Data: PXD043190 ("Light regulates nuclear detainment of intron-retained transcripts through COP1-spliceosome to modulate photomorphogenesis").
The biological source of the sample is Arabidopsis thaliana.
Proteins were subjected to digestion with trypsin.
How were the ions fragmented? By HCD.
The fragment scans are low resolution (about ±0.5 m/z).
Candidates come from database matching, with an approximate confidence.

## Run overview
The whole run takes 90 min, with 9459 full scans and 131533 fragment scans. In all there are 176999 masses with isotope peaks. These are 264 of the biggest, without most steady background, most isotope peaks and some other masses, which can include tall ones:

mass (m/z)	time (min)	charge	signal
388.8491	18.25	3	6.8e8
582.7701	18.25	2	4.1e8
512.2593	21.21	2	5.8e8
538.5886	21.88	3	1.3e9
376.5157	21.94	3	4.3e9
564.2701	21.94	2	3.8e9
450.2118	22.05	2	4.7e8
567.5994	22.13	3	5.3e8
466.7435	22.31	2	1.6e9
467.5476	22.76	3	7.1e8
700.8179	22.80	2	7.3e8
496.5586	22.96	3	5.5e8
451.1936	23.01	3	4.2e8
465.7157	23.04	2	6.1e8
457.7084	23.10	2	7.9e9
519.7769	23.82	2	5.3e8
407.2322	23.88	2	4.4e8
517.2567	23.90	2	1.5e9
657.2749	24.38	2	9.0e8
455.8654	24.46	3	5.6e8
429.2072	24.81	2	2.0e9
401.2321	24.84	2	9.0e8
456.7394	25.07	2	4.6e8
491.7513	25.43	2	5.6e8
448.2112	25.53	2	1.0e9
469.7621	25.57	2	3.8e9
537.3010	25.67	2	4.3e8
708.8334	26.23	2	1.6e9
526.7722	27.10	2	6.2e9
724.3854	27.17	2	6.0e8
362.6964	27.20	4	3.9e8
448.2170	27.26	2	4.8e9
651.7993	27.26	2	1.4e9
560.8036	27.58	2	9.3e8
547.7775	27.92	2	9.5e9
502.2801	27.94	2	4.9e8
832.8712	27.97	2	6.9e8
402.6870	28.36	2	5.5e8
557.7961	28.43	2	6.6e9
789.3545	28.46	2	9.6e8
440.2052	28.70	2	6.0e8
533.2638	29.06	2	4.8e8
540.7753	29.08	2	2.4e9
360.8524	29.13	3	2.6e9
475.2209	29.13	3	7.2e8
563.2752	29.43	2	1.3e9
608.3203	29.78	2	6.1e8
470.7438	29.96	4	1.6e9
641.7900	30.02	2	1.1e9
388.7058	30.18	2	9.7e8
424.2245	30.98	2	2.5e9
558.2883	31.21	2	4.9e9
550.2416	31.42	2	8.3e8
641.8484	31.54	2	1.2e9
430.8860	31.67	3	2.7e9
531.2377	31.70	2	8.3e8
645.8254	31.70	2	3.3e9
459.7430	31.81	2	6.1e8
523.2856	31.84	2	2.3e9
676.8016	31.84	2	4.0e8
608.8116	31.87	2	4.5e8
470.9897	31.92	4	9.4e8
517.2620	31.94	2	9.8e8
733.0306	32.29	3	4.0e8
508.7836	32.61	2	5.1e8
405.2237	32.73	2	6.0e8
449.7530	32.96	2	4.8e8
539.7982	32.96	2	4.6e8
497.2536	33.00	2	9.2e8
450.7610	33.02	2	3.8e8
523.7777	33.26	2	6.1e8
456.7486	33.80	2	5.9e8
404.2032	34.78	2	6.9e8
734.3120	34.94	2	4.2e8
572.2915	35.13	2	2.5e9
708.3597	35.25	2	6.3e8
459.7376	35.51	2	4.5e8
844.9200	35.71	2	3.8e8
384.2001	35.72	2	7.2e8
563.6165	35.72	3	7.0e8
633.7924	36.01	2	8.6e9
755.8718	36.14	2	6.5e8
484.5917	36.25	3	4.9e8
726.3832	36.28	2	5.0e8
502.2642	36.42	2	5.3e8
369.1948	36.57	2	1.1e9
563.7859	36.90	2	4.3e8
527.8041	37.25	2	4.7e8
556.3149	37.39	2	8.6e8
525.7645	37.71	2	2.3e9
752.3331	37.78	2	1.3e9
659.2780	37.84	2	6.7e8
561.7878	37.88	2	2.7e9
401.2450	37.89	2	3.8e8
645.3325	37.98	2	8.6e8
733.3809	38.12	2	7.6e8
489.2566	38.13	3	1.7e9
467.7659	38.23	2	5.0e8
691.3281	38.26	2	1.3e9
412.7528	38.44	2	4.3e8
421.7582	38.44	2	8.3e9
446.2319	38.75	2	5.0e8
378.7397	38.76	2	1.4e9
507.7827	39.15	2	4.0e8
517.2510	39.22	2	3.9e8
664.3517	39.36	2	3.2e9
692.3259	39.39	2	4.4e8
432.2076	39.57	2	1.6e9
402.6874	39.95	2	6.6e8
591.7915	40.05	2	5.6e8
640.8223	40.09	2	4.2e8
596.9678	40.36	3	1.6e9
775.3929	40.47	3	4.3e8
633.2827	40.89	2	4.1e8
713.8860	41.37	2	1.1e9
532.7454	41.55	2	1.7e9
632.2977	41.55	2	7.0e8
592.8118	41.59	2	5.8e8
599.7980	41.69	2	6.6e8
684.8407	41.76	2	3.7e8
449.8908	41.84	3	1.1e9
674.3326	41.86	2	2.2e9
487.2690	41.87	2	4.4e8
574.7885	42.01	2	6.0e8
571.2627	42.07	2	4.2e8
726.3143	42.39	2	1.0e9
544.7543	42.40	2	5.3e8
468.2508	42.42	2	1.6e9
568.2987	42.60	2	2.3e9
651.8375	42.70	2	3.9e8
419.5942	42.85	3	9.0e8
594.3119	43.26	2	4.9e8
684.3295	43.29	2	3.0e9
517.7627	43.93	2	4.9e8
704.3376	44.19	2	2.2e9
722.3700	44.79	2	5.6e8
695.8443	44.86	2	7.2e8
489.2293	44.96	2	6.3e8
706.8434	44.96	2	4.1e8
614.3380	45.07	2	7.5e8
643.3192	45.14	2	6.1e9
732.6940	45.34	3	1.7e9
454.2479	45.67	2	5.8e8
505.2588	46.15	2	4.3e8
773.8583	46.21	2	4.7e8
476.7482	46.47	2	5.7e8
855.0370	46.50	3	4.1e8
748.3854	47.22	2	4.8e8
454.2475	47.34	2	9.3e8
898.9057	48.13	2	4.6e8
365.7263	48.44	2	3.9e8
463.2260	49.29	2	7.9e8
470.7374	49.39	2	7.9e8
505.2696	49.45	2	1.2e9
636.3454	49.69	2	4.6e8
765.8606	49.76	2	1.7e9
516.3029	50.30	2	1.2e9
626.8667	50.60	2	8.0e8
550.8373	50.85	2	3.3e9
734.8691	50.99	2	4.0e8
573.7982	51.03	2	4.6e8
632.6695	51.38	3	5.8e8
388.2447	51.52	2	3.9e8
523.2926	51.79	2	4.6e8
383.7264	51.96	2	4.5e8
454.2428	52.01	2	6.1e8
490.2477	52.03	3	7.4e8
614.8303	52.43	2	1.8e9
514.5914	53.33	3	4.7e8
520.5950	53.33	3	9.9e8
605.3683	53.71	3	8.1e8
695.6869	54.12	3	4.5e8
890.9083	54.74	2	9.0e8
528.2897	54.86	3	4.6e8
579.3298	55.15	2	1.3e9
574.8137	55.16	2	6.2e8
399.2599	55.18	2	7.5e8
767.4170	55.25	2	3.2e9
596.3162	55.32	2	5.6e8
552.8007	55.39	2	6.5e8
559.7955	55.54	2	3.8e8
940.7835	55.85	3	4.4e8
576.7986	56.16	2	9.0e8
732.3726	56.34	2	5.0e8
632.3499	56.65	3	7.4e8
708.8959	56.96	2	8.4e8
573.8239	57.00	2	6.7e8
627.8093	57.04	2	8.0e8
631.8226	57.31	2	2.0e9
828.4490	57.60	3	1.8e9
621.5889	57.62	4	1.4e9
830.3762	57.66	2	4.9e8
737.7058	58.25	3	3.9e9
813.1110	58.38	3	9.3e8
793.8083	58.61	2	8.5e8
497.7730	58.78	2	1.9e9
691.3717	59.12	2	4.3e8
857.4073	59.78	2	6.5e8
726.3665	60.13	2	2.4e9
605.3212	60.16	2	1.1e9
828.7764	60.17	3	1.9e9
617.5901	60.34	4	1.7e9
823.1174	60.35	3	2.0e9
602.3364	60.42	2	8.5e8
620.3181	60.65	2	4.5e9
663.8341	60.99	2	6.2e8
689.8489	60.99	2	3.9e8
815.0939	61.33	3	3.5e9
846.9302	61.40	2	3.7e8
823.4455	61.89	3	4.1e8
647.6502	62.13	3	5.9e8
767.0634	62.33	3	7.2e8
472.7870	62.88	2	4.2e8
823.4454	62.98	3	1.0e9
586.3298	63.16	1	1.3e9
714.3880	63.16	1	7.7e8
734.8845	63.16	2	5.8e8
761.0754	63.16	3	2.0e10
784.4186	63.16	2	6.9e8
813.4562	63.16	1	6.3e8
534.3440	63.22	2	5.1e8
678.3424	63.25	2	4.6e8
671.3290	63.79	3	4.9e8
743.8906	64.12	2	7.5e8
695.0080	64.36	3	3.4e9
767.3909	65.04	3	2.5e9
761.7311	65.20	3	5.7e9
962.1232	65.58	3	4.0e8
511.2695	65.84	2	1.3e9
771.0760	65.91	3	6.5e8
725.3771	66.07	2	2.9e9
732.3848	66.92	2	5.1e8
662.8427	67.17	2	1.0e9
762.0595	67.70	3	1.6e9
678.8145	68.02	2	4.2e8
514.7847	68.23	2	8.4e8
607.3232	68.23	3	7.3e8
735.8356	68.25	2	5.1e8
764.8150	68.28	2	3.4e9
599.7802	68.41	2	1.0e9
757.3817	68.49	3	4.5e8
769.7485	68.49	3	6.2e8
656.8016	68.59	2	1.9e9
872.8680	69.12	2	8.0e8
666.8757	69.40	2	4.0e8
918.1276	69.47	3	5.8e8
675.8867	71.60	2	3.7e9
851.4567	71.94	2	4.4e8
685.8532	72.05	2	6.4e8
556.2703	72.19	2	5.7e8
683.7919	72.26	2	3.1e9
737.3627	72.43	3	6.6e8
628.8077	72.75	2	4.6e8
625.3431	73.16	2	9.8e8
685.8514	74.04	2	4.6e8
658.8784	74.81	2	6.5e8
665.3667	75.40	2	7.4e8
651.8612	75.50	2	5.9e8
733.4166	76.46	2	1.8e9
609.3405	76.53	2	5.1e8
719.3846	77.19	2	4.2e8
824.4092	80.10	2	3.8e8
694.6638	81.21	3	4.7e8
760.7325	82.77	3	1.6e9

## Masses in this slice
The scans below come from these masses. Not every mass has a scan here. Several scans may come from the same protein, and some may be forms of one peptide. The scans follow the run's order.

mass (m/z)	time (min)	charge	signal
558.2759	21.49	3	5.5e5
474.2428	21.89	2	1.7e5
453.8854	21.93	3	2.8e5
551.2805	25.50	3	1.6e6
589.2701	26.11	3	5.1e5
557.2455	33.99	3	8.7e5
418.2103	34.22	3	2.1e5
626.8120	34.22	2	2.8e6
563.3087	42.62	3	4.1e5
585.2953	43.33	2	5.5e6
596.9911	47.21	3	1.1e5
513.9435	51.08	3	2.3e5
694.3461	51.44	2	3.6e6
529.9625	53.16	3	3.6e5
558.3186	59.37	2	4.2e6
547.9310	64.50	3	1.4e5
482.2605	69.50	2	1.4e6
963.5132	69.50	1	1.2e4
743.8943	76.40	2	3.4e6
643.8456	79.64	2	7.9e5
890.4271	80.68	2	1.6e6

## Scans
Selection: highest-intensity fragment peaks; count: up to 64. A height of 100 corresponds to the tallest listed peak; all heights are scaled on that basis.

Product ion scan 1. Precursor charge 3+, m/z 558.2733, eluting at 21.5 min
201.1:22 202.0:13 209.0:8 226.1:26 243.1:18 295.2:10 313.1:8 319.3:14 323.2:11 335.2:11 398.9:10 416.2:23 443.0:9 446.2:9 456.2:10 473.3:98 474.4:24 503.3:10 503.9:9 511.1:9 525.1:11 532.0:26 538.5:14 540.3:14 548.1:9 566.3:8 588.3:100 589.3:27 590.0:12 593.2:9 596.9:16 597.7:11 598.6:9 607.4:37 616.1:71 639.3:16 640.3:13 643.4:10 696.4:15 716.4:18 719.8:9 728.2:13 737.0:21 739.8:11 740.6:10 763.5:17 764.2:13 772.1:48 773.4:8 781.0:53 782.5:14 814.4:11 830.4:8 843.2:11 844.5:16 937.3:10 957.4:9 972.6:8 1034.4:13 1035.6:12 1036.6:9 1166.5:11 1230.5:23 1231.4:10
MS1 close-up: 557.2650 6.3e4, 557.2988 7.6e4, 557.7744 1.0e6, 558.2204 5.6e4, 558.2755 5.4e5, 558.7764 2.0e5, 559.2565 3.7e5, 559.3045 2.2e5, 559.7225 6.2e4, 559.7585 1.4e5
Interpreted peaks: 416.2 [y4], 473.3 [y5], 588.3 [y6], 716.4 [y7], 830.4 [y8], 1034.4 [y10], 1230.5 [y12], 616.1 [y12²⁺], 737.0 [y14²⁺], 201.1 [b2], 540.3 [b5], 639.3 [b6], 696.4 [b7], 957.4 [b9], 456.2 [y5-NH3], 474.4 [y5 13C], 589.3 [y6 13C], 1231.4 [y12 13C]
Putative peptide: LSNKPVGM(ox)NQDGPGSR - high, 99%

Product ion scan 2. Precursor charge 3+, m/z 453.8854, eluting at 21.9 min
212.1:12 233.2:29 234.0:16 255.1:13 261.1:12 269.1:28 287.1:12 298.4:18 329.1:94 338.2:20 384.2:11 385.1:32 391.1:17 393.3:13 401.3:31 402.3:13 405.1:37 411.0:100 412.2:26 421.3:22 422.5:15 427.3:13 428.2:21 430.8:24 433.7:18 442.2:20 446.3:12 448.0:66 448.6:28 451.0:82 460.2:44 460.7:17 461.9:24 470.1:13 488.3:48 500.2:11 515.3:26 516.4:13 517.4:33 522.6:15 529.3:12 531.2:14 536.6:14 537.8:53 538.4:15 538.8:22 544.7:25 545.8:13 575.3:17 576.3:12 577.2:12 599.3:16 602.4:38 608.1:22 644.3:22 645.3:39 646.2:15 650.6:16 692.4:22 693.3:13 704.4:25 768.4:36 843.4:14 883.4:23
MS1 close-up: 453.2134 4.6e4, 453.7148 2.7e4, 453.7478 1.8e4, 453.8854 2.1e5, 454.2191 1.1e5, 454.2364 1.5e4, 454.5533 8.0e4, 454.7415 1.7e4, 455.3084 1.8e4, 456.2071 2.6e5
Interpreted peaks: 329.1 [y3], 460.2 [y4], 575.3 [y5], 704.4 [y6], 430.8 [y7²⁺], 488.3 [y8²⁺], 537.8 [y9²⁺], 411.0 [y10³⁺], 385.1 [b3], 500.2 [b4], 393.3 [b6²⁺], 451.0 [b7²⁺], 544.7 [b9²⁺], 255.1 [y2-NH3], 269.1 [b2-NH3], 448.0 [prec-H2O³⁺]
Putative peptide: ERVDREDMGPR - high, 99%

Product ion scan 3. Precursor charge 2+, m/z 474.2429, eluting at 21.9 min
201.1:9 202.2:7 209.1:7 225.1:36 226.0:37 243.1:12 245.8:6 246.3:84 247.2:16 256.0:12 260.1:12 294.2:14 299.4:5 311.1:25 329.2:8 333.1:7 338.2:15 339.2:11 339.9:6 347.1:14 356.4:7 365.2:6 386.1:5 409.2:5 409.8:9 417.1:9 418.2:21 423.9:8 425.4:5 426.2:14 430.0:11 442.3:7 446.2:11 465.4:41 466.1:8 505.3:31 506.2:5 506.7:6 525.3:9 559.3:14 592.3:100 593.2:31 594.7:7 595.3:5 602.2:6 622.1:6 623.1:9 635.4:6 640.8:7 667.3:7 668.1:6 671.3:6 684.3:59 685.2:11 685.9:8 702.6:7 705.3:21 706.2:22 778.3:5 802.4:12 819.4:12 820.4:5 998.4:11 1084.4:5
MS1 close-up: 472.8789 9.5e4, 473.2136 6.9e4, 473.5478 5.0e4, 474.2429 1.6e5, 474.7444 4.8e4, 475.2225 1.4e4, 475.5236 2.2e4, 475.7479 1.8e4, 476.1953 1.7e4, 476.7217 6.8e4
Interpreted peaks: 246.3 [y2], 418.2 [y4], 505.3 [y5], 592.3 [y6], 705.3 [y7], 819.4 [y8], 243.1 [b2], 802.4 [y8-NH3], 225.1 [b2-H2O], 226.0 [b2-NH3], 338.2 [b3-H2O], 425.4 [b4-H2O], 426.2 [b4-NH3], 684.3 [b7-H2O], 559.3 [a6], 465.4 [prec-H2O²⁺], 506.2 [y5 13C], 593.2 [y6 13C], 685.2 [b7-H2O 13C], 820.4 [y8 13C]
Putative peptide: QNISSGDVK - high, 99%

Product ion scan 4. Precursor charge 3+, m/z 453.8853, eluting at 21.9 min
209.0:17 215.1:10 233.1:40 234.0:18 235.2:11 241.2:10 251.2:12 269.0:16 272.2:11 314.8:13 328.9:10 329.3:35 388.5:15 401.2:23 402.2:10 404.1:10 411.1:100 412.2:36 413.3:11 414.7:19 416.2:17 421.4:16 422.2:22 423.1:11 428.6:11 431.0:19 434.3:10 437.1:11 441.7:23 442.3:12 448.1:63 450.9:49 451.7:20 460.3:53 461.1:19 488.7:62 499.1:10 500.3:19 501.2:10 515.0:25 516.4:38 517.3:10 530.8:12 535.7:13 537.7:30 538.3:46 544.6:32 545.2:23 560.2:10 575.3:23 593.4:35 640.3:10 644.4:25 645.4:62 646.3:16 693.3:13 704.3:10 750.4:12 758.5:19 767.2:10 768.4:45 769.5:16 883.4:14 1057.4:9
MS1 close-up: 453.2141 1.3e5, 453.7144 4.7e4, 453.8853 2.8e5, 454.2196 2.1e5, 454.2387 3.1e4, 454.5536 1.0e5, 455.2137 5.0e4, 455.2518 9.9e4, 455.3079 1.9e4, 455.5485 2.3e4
Same precursor as scan 2 and at about the same time. Recurring here: that scan's y3, y4, y5, y6, y7²⁺, y8²⁺, y9²⁺ and y10³⁺.
Interpreted peaks: 272.2 [y2], 329.3 [y3], 460.3 [y4], 575.3 [y5], 704.3 [y6], 431.0 [y7²⁺], 488.7 [y8²⁺], 537.7 [y9²⁺], 411.1 [y10³⁺], 500.3 [b4], 328.9 [b5²⁺], 450.9 [b7²⁺], 516.4 [b8²⁺], 544.6 [b9²⁺], 593.4 [b10²⁺], 448.1 [prec-H2O³⁺], 461.1 [y4 13C]
Putative peptide: ERVDREDMGPR - high, 99%

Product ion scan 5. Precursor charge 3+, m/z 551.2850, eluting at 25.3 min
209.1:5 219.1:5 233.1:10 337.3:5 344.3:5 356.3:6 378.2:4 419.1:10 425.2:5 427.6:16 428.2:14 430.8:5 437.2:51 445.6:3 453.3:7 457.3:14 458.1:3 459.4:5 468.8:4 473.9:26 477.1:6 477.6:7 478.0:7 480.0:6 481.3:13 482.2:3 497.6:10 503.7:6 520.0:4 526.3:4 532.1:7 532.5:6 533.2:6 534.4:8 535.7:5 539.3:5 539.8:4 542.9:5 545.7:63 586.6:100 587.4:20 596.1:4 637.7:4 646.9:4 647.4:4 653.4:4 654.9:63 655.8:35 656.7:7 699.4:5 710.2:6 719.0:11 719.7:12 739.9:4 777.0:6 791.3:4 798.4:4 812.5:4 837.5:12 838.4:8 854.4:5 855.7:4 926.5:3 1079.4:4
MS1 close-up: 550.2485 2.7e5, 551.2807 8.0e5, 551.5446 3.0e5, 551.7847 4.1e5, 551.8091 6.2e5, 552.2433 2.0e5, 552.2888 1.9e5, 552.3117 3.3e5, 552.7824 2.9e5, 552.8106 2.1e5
Interpreted peaks: 457.3 [y4], 854.4 [y8], 427.6 [y8²⁺], 586.6 [y11²⁺], 654.9 [y12²⁺], 437.2 [y12³⁺], 719.0 [y13²⁺], 344.3 [b4], 481.3 [b5], 699.4 [b7], 798.4 [b8], 653.4 [y6-NH3], 837.5 [y8-NH3], 419.1 [y8-H2O²⁺ or y8-NH3²⁺], 473.9 [y13-H2O³⁺ or y13-NH3³⁺], 497.6 [y14-H2O³⁺ or y14-NH3³⁺], 545.7 [prec-H2O³⁺], 458.1 [y4 13C], 482.2 [b5 13C], 838.4 [y8-NH3 13C]
Putative peptide: GSAQHAFVPSGRPANR - high, 99%

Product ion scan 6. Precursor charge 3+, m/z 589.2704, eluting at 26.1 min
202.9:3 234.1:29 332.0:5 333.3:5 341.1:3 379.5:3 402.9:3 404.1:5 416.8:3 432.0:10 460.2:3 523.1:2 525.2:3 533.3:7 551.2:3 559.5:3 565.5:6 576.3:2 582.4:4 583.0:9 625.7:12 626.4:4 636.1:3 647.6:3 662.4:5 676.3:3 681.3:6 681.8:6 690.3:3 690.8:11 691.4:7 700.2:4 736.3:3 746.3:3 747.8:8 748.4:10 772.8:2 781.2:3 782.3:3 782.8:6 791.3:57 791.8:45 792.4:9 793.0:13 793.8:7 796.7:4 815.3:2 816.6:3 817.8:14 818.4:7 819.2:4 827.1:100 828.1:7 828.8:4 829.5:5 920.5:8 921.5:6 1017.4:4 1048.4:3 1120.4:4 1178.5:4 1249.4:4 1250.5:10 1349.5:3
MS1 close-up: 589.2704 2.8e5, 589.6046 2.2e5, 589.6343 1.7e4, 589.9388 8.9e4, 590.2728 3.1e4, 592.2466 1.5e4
Interpreted peaks: 234.1 [y2], 333.3 [y3], 533.3 [y5], 662.4 [y6], 920.5 [y8], 1048.4 [y9], 582.4 [y10²⁺], 1250.5 [y11], 625.7 [y11²⁺], 747.8 [y13²⁺], 791.8 [y14²⁺], 827.1 [y15²⁺], 817.8 [y15-H2O²⁺], 700.2 [b7-H2O], 921.5 [y8 13C]
Putative peptide: IASDESDKEEEEAVSK - high, 99%

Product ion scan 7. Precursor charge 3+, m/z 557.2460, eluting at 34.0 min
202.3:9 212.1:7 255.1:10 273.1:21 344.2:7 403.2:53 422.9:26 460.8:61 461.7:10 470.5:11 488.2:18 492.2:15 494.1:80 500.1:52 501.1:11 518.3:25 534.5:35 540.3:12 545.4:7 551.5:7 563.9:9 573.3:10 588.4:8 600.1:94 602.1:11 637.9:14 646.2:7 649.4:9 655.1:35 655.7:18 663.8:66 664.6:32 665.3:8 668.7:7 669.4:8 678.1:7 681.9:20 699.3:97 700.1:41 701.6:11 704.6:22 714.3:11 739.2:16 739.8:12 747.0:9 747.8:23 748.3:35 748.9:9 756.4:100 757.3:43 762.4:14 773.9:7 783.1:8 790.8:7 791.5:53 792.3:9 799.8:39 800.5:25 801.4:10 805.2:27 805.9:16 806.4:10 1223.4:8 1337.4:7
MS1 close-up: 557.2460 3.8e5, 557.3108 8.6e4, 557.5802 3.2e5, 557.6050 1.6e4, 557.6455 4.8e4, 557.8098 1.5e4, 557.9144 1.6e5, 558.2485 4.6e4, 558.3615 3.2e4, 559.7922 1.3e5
Interpreted peaks: 403.2 [y3], 202.3 [y3²⁺], 534.5 [y4], 649.4 [y5], 805.2 [y6], 460.8 [y7²⁺], 518.3 [y8²⁺], 600.1 [y9²⁺], 663.8 [y10²⁺], 699.3 [y11²⁺], 756.4 [y12²⁺], 799.8 [y13²⁺], 273.1 [b3], 344.2 [b4], 748.3 [b13²⁺], 790.8 [y13-H2O²⁺], 255.1 [b3-H2O], 681.9 [b12-H2O²⁺], 551.5 [prec-H2O³⁺]
Putative peptide: ASNAQYDDRDMLDR - high, 99%

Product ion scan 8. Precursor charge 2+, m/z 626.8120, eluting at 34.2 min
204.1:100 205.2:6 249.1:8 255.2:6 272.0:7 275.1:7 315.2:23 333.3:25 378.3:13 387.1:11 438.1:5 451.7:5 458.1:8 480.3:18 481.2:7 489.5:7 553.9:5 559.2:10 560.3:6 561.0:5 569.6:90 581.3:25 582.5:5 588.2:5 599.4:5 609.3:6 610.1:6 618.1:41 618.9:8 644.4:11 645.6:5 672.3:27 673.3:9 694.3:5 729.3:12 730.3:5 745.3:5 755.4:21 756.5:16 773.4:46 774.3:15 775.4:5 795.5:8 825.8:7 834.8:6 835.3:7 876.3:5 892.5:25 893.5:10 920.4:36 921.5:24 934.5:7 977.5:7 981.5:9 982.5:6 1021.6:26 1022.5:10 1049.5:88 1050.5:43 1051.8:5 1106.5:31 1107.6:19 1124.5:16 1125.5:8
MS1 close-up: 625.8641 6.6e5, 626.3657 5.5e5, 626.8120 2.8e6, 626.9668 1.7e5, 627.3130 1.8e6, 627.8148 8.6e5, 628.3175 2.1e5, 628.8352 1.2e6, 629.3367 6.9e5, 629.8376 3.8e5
Interpreted peaks: 204.1 [y2], 333.3 [y3], 480.3 [y4], 581.3 [y5], 694.3 [y6], 795.5 [y7], 981.5 [y9], 569.6 [y10²⁺], 272.0 [b2], 458.1 [b4], 559.2 [b5], 672.3 [b6], 773.4 [b7], 920.4 [b8], 1049.5 [b9], 1106.5 [b10], 315.2 [y3-H2O], 255.2 [b2-NH3], 755.4 [b7-H2O], 644.4 [a6], 892.5 [a8], 618.1 [prec-H2O²⁺], 481.2 [y4 13C], 582.5 [y5 13C], 673.3 [b6 13C], 774.3 [b7 13C], 921.5 [b8 13C], 982.5 [y9 13C], 1050.5 [b9 13C], 1107.6 [b10 13C]
Putative peptide: DRGETITFEGK - high, 99%

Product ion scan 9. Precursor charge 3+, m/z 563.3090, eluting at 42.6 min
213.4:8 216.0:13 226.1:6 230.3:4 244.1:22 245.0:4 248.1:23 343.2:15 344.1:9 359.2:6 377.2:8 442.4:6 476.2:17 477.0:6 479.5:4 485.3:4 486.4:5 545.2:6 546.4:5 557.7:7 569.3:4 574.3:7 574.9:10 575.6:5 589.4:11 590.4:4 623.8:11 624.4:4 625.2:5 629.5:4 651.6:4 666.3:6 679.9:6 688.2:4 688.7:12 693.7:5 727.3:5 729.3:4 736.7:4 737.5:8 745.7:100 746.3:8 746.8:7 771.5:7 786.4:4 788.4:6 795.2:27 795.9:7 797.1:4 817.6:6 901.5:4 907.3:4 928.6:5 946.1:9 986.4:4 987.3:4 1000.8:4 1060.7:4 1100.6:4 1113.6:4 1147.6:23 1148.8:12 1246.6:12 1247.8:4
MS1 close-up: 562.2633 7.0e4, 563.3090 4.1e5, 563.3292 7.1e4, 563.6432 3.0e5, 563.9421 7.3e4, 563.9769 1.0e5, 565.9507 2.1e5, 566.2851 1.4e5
Interpreted peaks: 248.1 [y2], 377.2 [y3], 476.2 [y4], 589.4 [y5], 1060.7 [y9], 1147.6 [y10], 574.3 [y10²⁺], 1246.6 [y11], 623.8 [y11²⁺], 688.7 [y12²⁺], 745.7 [y13²⁺], 795.2 [y14²⁺], 442.4 [b4], 771.5 [b14²⁺], 359.2 [y3-H2O], 477.0 [y4 13C], 590.4 [y5 13C], 1148.8 [y10 13C], 1247.8 [y11 13C]
Putative peptide: VVNEVSDKDLIVETK - high, 99%

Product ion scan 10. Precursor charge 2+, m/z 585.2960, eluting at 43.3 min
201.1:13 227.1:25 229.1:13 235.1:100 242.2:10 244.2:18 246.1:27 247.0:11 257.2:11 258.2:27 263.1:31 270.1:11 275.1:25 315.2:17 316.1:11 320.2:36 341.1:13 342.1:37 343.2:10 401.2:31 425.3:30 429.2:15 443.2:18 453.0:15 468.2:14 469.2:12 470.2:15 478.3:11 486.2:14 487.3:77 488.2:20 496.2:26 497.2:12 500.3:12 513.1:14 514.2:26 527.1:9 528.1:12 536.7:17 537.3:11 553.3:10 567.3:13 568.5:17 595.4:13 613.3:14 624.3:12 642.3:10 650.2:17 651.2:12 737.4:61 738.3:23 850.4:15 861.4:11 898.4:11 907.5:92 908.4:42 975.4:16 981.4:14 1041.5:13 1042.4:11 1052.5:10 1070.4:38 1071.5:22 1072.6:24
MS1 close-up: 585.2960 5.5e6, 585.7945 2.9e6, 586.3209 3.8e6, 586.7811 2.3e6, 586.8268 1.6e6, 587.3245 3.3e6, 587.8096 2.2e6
Interpreted peaks: 275.1 [y2], 487.3 [y4], 737.4 [y6], 850.4 [y7], 907.5 [y8], 1070.4 [y9], 263.1 [b2], 320.2 [b3], 257.2 [y2-H2O], 470.2 [y4-NH3], 1052.5 [y9-H2O], 235.1 [a2], 488.2 [y4 13C], 738.3 [y6 13C], 908.4 [y8 13C], 1071.5 [y9 13C]
Putative peptide: VYGISYPDQK - high, 99%

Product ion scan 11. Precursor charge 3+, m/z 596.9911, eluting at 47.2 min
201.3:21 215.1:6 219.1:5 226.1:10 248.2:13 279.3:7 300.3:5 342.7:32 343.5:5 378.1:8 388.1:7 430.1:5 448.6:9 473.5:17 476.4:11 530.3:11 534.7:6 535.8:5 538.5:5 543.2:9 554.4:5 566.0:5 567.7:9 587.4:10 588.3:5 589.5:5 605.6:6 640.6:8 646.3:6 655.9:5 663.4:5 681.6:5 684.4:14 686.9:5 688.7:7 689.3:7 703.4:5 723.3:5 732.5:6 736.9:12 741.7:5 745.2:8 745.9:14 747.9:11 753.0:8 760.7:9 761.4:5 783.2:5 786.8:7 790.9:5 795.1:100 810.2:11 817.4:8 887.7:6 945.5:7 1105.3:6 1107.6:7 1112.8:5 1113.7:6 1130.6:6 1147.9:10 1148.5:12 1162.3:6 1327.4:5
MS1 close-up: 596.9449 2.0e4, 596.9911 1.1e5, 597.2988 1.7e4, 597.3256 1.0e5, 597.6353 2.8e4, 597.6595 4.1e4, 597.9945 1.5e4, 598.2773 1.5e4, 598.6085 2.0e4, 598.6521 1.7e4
Compared with scan 9, this peptide measures about 101.05 Da heavier. Recurring here: that scan's y2, y4, y5, y10, y12²⁺ and y14²⁺. Moved by the same mass: scan 9's b4 to 543.2 (b5 here).
Interpreted peaks: 248.2 [y2], 476.4 [y4], 589.5 [y5], 817.4 [y7], 945.5 [y8], 473.5 [y8²⁺], 1147.9 [y10], 688.7 [y12²⁺], 795.1 [y14²⁺], 201.3 [b2], 300.3 [b3], 543.2 [b5], 684.4 [y6-H2O]
Putative peptide: TVVNEVSDKDLIVETK - high, 99%

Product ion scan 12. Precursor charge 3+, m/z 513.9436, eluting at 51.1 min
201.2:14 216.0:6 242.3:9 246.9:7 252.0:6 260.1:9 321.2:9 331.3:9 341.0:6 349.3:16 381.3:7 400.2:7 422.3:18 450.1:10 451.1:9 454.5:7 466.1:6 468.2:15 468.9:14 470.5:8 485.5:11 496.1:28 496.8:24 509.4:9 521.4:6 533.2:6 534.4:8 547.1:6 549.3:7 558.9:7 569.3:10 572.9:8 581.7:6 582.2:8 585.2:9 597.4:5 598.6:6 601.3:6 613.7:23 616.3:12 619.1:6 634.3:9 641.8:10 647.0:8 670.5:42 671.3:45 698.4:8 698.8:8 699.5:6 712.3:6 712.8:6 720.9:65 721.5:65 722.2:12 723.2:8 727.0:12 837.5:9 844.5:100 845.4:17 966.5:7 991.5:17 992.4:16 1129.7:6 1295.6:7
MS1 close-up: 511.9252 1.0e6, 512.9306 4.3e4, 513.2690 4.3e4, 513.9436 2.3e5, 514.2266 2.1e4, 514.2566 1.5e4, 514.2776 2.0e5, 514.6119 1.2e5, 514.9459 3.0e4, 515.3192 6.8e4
Interpreted peaks: 260.1 [y2], 331.3 [y3], 533.2 [y5], 634.3 [y6], 844.5 [y8], 991.5 [y9], 613.7 [y11²⁺], 641.8 [y12²⁺], 670.5 [y13²⁺], 720.9 [y14²⁺], 201.2 [b2], 549.3 [b6], 242.3 [y2-H2O], 616.3 [y6-H2O], 521.4 [a6], 845.4 [y8 13C]
Putative peptide: VTGGPHFPLTSDALK - high, 99%

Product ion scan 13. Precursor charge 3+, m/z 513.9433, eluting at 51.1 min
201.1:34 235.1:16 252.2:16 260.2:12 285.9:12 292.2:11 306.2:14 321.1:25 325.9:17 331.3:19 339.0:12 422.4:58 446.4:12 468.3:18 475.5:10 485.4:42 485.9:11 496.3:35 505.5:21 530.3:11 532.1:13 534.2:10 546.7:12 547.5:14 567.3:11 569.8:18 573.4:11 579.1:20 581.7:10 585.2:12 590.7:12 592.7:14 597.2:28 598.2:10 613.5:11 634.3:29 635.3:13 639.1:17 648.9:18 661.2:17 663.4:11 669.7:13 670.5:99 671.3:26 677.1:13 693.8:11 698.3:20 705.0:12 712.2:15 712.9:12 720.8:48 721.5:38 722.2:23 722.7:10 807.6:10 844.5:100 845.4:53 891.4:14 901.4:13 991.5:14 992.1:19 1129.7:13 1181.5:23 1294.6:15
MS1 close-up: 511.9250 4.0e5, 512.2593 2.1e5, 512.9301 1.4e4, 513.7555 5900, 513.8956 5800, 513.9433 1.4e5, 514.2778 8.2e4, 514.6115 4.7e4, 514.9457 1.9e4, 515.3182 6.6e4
Same precursor as scan 12 and at about the same time. Recurring here: scan 12's y2, y3, y6, y8, y9, y11²⁺, y13²⁺ and y14²⁺.
Interpreted peaks: 260.2 [y2], 331.3 [y3], 446.4 [y4], 634.3 [y6], 844.5 [y8], 991.5 [y9], 496.3 [y9²⁺], 613.5 [y11²⁺], 670.5 [y13²⁺], 720.8 [y14²⁺], 201.1 [b2], 422.4 [y8²⁺ or y12-H2O³⁺], 635.3 [y6 13C], 845.4 [y8 13C]
Putative peptide: VTGGPHFPLTSDALK - high, 99%

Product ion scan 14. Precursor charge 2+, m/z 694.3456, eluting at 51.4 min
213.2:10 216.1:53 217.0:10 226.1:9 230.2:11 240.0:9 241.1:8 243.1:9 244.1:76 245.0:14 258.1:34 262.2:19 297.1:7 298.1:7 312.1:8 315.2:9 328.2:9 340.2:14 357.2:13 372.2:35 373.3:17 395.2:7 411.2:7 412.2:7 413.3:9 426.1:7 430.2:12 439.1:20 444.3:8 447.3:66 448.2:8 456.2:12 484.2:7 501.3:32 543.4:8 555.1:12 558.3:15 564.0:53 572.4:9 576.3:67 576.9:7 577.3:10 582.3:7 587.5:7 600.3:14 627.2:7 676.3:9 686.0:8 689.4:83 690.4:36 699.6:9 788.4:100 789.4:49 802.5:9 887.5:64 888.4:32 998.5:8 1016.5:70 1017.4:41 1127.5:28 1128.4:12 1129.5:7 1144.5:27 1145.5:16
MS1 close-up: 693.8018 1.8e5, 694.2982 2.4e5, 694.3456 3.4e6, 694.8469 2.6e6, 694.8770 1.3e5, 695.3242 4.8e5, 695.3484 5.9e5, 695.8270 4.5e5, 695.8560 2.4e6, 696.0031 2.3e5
Interpreted peaks: 262.2 [y2], 447.3 [y4], 576.3 [y5], 689.4 [y6], 788.4 [y7], 395.2 [y7²⁺], 887.5 [y8], 444.3 [y8²⁺], 1016.5 [y9], 1144.5 [y10], 244.1 [b2], 372.2 [b3], 501.3 [b4], 600.3 [b5], 998.5 [b9], 430.2 [y4-NH3], 558.3 [y5-H2O], 226.1 [b2-H2O], 484.2 [b4-NH3], 582.3 [b5-H2O], 216.1 [a2], 572.4 [a5], 448.2 [y4 13C], 690.4 [y6 13C], 789.4 [y7 13C], 888.4 [y8 13C], 1017.4 [y9 13C], 1145.5 [y10 13C]
Putative peptide: GWQEVVIEGQDK - high, 99%

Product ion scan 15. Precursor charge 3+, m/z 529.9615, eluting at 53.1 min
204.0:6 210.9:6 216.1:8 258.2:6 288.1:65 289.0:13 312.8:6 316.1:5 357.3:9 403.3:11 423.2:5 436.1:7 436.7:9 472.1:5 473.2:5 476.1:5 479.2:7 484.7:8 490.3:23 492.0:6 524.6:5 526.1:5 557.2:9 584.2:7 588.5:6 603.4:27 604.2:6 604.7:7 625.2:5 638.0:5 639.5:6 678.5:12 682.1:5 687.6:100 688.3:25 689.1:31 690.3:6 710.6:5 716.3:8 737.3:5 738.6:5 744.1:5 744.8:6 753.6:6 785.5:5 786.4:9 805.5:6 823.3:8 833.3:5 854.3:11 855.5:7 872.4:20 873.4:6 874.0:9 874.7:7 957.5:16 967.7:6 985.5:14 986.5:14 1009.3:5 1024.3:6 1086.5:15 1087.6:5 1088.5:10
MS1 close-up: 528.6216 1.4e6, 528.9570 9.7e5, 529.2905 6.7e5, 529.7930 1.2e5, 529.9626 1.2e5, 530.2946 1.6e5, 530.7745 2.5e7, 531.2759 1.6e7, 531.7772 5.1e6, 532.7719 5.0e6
Interpreted peaks: 403.3 [y3], 490.3 [y4], 603.4 [y5], 716.3 [y6], 687.6 [y12²⁺], 744.1 [y13²⁺], 316.1 [b3], 785.5 [b7], 872.4 [b8], 436.7 [b8²⁺], 985.5 [b9], 473.2 [y4-NH3], 786.4 [y7-NH3], 678.5 [y12-H2O²⁺], 288.1 [y2 or a3], 873.4 [b8 13C]
Putative peptide: TITRPSESLLSDLR - high, 99%

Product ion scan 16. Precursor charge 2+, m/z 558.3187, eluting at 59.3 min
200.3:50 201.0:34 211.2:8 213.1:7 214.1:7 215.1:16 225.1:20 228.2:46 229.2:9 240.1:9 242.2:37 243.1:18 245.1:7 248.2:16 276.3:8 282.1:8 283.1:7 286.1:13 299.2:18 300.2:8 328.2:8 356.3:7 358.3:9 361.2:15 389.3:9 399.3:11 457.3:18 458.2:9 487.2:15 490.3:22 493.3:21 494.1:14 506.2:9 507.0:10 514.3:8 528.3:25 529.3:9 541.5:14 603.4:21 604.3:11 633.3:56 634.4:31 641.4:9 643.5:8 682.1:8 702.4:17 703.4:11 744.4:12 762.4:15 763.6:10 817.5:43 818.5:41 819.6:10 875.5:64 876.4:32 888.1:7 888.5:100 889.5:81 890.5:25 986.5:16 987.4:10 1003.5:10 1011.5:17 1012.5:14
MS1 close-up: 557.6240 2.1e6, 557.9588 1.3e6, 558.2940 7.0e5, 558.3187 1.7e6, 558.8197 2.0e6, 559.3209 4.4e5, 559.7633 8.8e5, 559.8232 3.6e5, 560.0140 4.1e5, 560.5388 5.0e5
Interpreted peaks: 248.2 [y2], 361.2 [y3], 490.3 [y4], 603.4 [y5], 702.4 [y6], 817.5 [y7], 888.5 [y8], 228.2 [b2], 299.2 [b3], 211.2 [b2-NH3], 282.1 [b3-NH3]
Putative peptide: NLADVIEITK - high, 99%

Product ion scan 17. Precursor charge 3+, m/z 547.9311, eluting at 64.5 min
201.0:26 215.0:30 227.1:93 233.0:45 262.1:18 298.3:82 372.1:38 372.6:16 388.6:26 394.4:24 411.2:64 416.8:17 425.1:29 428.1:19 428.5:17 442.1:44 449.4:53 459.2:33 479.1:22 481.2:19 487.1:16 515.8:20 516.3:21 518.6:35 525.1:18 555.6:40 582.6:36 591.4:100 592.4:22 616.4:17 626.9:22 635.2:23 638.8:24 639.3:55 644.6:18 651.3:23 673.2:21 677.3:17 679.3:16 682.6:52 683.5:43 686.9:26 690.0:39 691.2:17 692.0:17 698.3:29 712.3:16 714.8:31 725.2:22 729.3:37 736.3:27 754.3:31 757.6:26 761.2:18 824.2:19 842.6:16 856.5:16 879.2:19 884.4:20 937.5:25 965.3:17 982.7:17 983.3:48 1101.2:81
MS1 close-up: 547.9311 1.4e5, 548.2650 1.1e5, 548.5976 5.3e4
Interpreted peaks: 227.1 [y2], 298.3 [y3], 411.2 [y4], 639.3 [y6], 754.3 [y7], 555.6 [y10²⁺], 591.4 [y11²⁺], 626.9 [y12²⁺], 616.4 [b11²⁺], 233.0 [a2], 388.6 [b7²⁺ or y11-H2O³⁺]
Putative peptide: EMEAAKDLDDLLAAH - high, 99%

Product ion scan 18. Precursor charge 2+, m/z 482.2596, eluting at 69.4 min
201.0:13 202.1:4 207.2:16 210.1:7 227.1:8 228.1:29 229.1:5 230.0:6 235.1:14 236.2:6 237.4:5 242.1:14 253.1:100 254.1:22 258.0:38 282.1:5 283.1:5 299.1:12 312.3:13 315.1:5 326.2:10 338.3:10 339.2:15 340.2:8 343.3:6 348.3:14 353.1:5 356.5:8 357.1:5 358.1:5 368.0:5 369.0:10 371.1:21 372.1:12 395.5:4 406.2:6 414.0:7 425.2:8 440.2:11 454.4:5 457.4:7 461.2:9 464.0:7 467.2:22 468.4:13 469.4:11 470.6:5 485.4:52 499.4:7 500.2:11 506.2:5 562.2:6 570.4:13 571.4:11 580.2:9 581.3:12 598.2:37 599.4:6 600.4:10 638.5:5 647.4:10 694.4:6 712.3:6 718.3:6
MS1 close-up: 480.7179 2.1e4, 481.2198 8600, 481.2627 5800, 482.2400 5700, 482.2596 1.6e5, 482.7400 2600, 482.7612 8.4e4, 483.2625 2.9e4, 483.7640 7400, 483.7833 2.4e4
Interpreted peaks: 253.1 [y2], 228.1 [b2], 299.1 [b3], 485.4 [b5], 598.2 [b6], 235.1 [y2-H2O], 461.2 [y4-H2O], 718.3 [y7-H2O], 210.1 [b2-H2O], 282.1 [b3-NH3], 339.2 [b4-NH3], 467.2 [b5-H2O], 580.2 [b6-H2O], 581.3 [b6-NH3], 694.4 [b7-NH3], 599.4 [b6 13C]
Putative peptide: QVAGEILSF - high, 99%

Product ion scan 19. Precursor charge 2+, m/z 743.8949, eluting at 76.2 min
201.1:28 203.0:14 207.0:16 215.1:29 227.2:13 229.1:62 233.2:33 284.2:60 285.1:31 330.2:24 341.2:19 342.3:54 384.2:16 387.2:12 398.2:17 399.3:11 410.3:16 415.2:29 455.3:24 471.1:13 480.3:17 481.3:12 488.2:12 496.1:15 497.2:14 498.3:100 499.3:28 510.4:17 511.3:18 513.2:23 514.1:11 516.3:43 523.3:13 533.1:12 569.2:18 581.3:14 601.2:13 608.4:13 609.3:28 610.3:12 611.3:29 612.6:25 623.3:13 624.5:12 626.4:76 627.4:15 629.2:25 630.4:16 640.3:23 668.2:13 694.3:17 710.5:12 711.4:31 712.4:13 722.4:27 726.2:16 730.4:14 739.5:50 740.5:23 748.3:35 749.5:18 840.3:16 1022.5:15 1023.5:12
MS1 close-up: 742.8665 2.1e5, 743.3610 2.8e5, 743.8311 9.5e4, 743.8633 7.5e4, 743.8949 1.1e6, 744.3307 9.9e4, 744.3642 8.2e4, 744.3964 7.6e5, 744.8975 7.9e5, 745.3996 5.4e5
Interpreted peaks: 233.2 [y2], 748.3 [y7], 229.1 [b2], 342.3 [b3], 455.3 [b4], 626.4 [b6], 739.5 [b7], 1022.5 [b10], 730.4 [y7-H2O], 608.4 [b6-H2O], 609.3 [b6-NH3], 722.4 [b7-NH3], 201.1 [a2], 610.3 [b6-NH3 13C], 627.4 [b6 13C], 740.5 [b7 13C], 749.5 [y7 13C], 1023.5 [b10 13C]
Putative peptide: VELINGLPADMTIT - high, 99%

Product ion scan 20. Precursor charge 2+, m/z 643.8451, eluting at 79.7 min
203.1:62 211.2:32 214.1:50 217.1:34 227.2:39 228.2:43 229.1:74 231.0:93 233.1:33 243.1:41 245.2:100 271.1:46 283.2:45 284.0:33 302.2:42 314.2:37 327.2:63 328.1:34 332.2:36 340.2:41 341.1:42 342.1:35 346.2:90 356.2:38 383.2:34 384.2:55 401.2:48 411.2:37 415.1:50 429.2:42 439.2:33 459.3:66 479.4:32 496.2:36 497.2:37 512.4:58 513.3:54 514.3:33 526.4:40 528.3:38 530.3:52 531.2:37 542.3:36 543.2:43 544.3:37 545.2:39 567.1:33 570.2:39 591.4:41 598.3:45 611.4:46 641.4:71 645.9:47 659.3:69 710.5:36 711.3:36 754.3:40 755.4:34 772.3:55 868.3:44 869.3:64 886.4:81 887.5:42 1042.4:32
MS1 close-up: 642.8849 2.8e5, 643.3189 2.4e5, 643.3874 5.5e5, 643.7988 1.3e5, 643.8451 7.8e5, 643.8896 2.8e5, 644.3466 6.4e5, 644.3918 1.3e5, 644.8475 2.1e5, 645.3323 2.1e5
Interpreted peaks: 245.2 [y2], 302.2 [y3], 401.2 [y4], 231.0 [b2], 346.2 [b3], 459.3 [b4], 530.3 [b5], 659.3 [b6], 772.3 [b7], 886.4 [b8], 1042.4 [b10], 227.2 [y2-H2O], 203.1 [a2], 887.5 [b8 13C]
Putative peptide: TEDLAELNVGLL - high, 99%

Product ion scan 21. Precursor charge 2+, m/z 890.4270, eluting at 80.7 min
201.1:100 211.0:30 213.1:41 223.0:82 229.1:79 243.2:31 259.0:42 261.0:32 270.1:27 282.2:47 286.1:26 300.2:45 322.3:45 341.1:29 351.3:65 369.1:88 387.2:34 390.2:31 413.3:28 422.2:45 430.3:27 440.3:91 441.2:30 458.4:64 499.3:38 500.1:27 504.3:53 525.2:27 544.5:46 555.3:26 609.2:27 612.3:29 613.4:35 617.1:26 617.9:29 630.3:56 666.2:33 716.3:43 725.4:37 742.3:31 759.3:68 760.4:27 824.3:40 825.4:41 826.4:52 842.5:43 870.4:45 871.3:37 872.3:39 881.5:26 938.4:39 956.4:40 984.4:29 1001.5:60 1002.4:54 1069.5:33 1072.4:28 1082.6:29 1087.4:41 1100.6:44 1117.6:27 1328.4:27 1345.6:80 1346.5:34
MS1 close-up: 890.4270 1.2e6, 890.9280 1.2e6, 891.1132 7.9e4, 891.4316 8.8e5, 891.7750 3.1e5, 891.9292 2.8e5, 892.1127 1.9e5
Interpreted peaks: 223.0 [y2], 322.3 [y3], 824.3 [y7], 938.4 [y8], 229.1 [b2], 300.2 [b3], 387.2 [b4], 458.4 [b5], 555.3 [b6], 842.5 [b9], 956.4 [b10], 1087.4 [b11], 1345.6 [b13], 211.0 [b2-H2O], 282.2 [b3-H2O], 369.1 [b4-H2O], 440.3 [b5-H2O], 1328.4 [b13-NH3], 201.1 [a2], 430.3 [a5], 881.5 [prec-H2O²⁺], 441.2 [b5-H2O 13C], 1346.5 [b13 13C]
Putative peptide: EVASAPSTVNMEELVGF - high, 99%

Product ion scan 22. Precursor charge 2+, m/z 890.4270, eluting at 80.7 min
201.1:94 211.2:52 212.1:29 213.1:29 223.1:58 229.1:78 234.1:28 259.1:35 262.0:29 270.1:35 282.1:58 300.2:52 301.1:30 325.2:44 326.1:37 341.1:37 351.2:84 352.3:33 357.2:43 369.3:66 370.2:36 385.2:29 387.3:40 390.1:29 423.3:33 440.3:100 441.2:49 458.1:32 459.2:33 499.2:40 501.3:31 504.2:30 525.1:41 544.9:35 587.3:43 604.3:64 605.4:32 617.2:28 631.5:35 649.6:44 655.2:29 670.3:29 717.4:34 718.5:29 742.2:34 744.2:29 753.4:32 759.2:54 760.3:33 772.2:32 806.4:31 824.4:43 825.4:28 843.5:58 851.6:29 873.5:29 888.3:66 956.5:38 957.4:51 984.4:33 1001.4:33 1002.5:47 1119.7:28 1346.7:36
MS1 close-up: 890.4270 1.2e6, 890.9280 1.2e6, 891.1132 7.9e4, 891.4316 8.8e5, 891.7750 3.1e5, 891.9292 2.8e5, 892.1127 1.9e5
Same precursor as scan 21 and at about the same time. The peaks in common include scan 21's b2, b3, b4, b5, b10, y2 and y7.
Interpreted peaks: 223.1 [y2], 824.4 [y7], 229.1 [b2], 300.2 [b3], 387.3 [b4], 458.1 [b5], 956.5 [b10], 201.1 [a2], 825.4 [y7 13C]
Putative peptide: EVASAPSTVNMEELVGF - fairly high, 90%

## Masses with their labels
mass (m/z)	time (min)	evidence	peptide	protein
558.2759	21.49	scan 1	LSNKPVGM(ox)NQDGPGSR	EIN2
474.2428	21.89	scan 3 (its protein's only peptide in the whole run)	QNISSGDVK	Uncharacterized protein (A0A5S9WQH2) (rests on one peptide)
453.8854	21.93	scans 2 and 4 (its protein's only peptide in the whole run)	ERVDREDMGPR	At3g47120 (rests on one peptide)
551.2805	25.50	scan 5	GSAQHAFVPSGRPANR	FLN2
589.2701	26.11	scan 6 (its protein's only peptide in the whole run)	IASDESDKEEEEAVSK	DUF7356 domain-containing protein (A0A178W6M7) (rests on one peptide)
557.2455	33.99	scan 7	ASNAQYDDRDMLDR	GCP3
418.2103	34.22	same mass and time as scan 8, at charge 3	DRGETITFEGK	CCB1
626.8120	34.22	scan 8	DRGETITFEGK	CCB1
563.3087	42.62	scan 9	VVNEVSDKDLIVETK	EIN2
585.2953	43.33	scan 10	VYGISYPDQK	THRRS
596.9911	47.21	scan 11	TVVNEVSDKDLIVETK	EIN2
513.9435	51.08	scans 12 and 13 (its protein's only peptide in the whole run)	VTGGPHFPLTSDALK	DUF2062 domain-containing protein (A0A178UVQ5) (rests on one peptide)
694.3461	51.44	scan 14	GWQEVVIEGQDK	PPL1
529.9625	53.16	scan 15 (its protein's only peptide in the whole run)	TITRPSESLLSDLR	Hydroxyproline-rich glycoprotein family protein (A0A178UME8) (rests on one peptide)
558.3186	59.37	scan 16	NLADVIEITK	FLN2
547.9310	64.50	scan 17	EMEAAKDLDDLLAAH	GCP3
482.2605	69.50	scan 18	QVAGEILSF	CCB1
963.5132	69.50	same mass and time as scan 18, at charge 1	QVAGEILSF	CCB1
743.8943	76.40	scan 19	VELINGLPADMTIT	THRRS
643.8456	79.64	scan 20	TEDLAELNVGLL	QS
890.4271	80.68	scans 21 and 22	EVASAPSTVNMEELVGF	hypothetical protein (A0A654G2X2)

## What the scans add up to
- Scans 1, 9 and 11: 3 peptides of Ethylene-insensitive protein 2 (EIN2, Q9S814). These scans cover residues 575-590 and 1269-1284 of its 1294 residues.
- Scans 5 and 16: 2 peptides of Fructokinase-like 2, chloroplastic (FLN2, F4I0K2). These scans cover residues 211-226 and 403-412 of its 614 residues.
- Scans 7 and 17: 2 peptides of Gamma-tubulin complex component 3 (GCP3, Q9FG37). These scans cover residues 549-562 and 687-701 of its 838 residues.
- Scans 8 and 18: 2 peptides of Protein COFACTOR ASSEMBLY OF COMPLEX C SUBUNIT B CCB1, chloroplastic (CCB1, Q9LSE4). These scans cover residues 129-137 and 147-157 of its 267 residues.
- Scans 10 and 19: 2 peptides of Threonine--tRNA ligase, mitochondrial 1 (THRRS, O04630). These scans cover residues 231-244 and 291-300 of its 709 residues.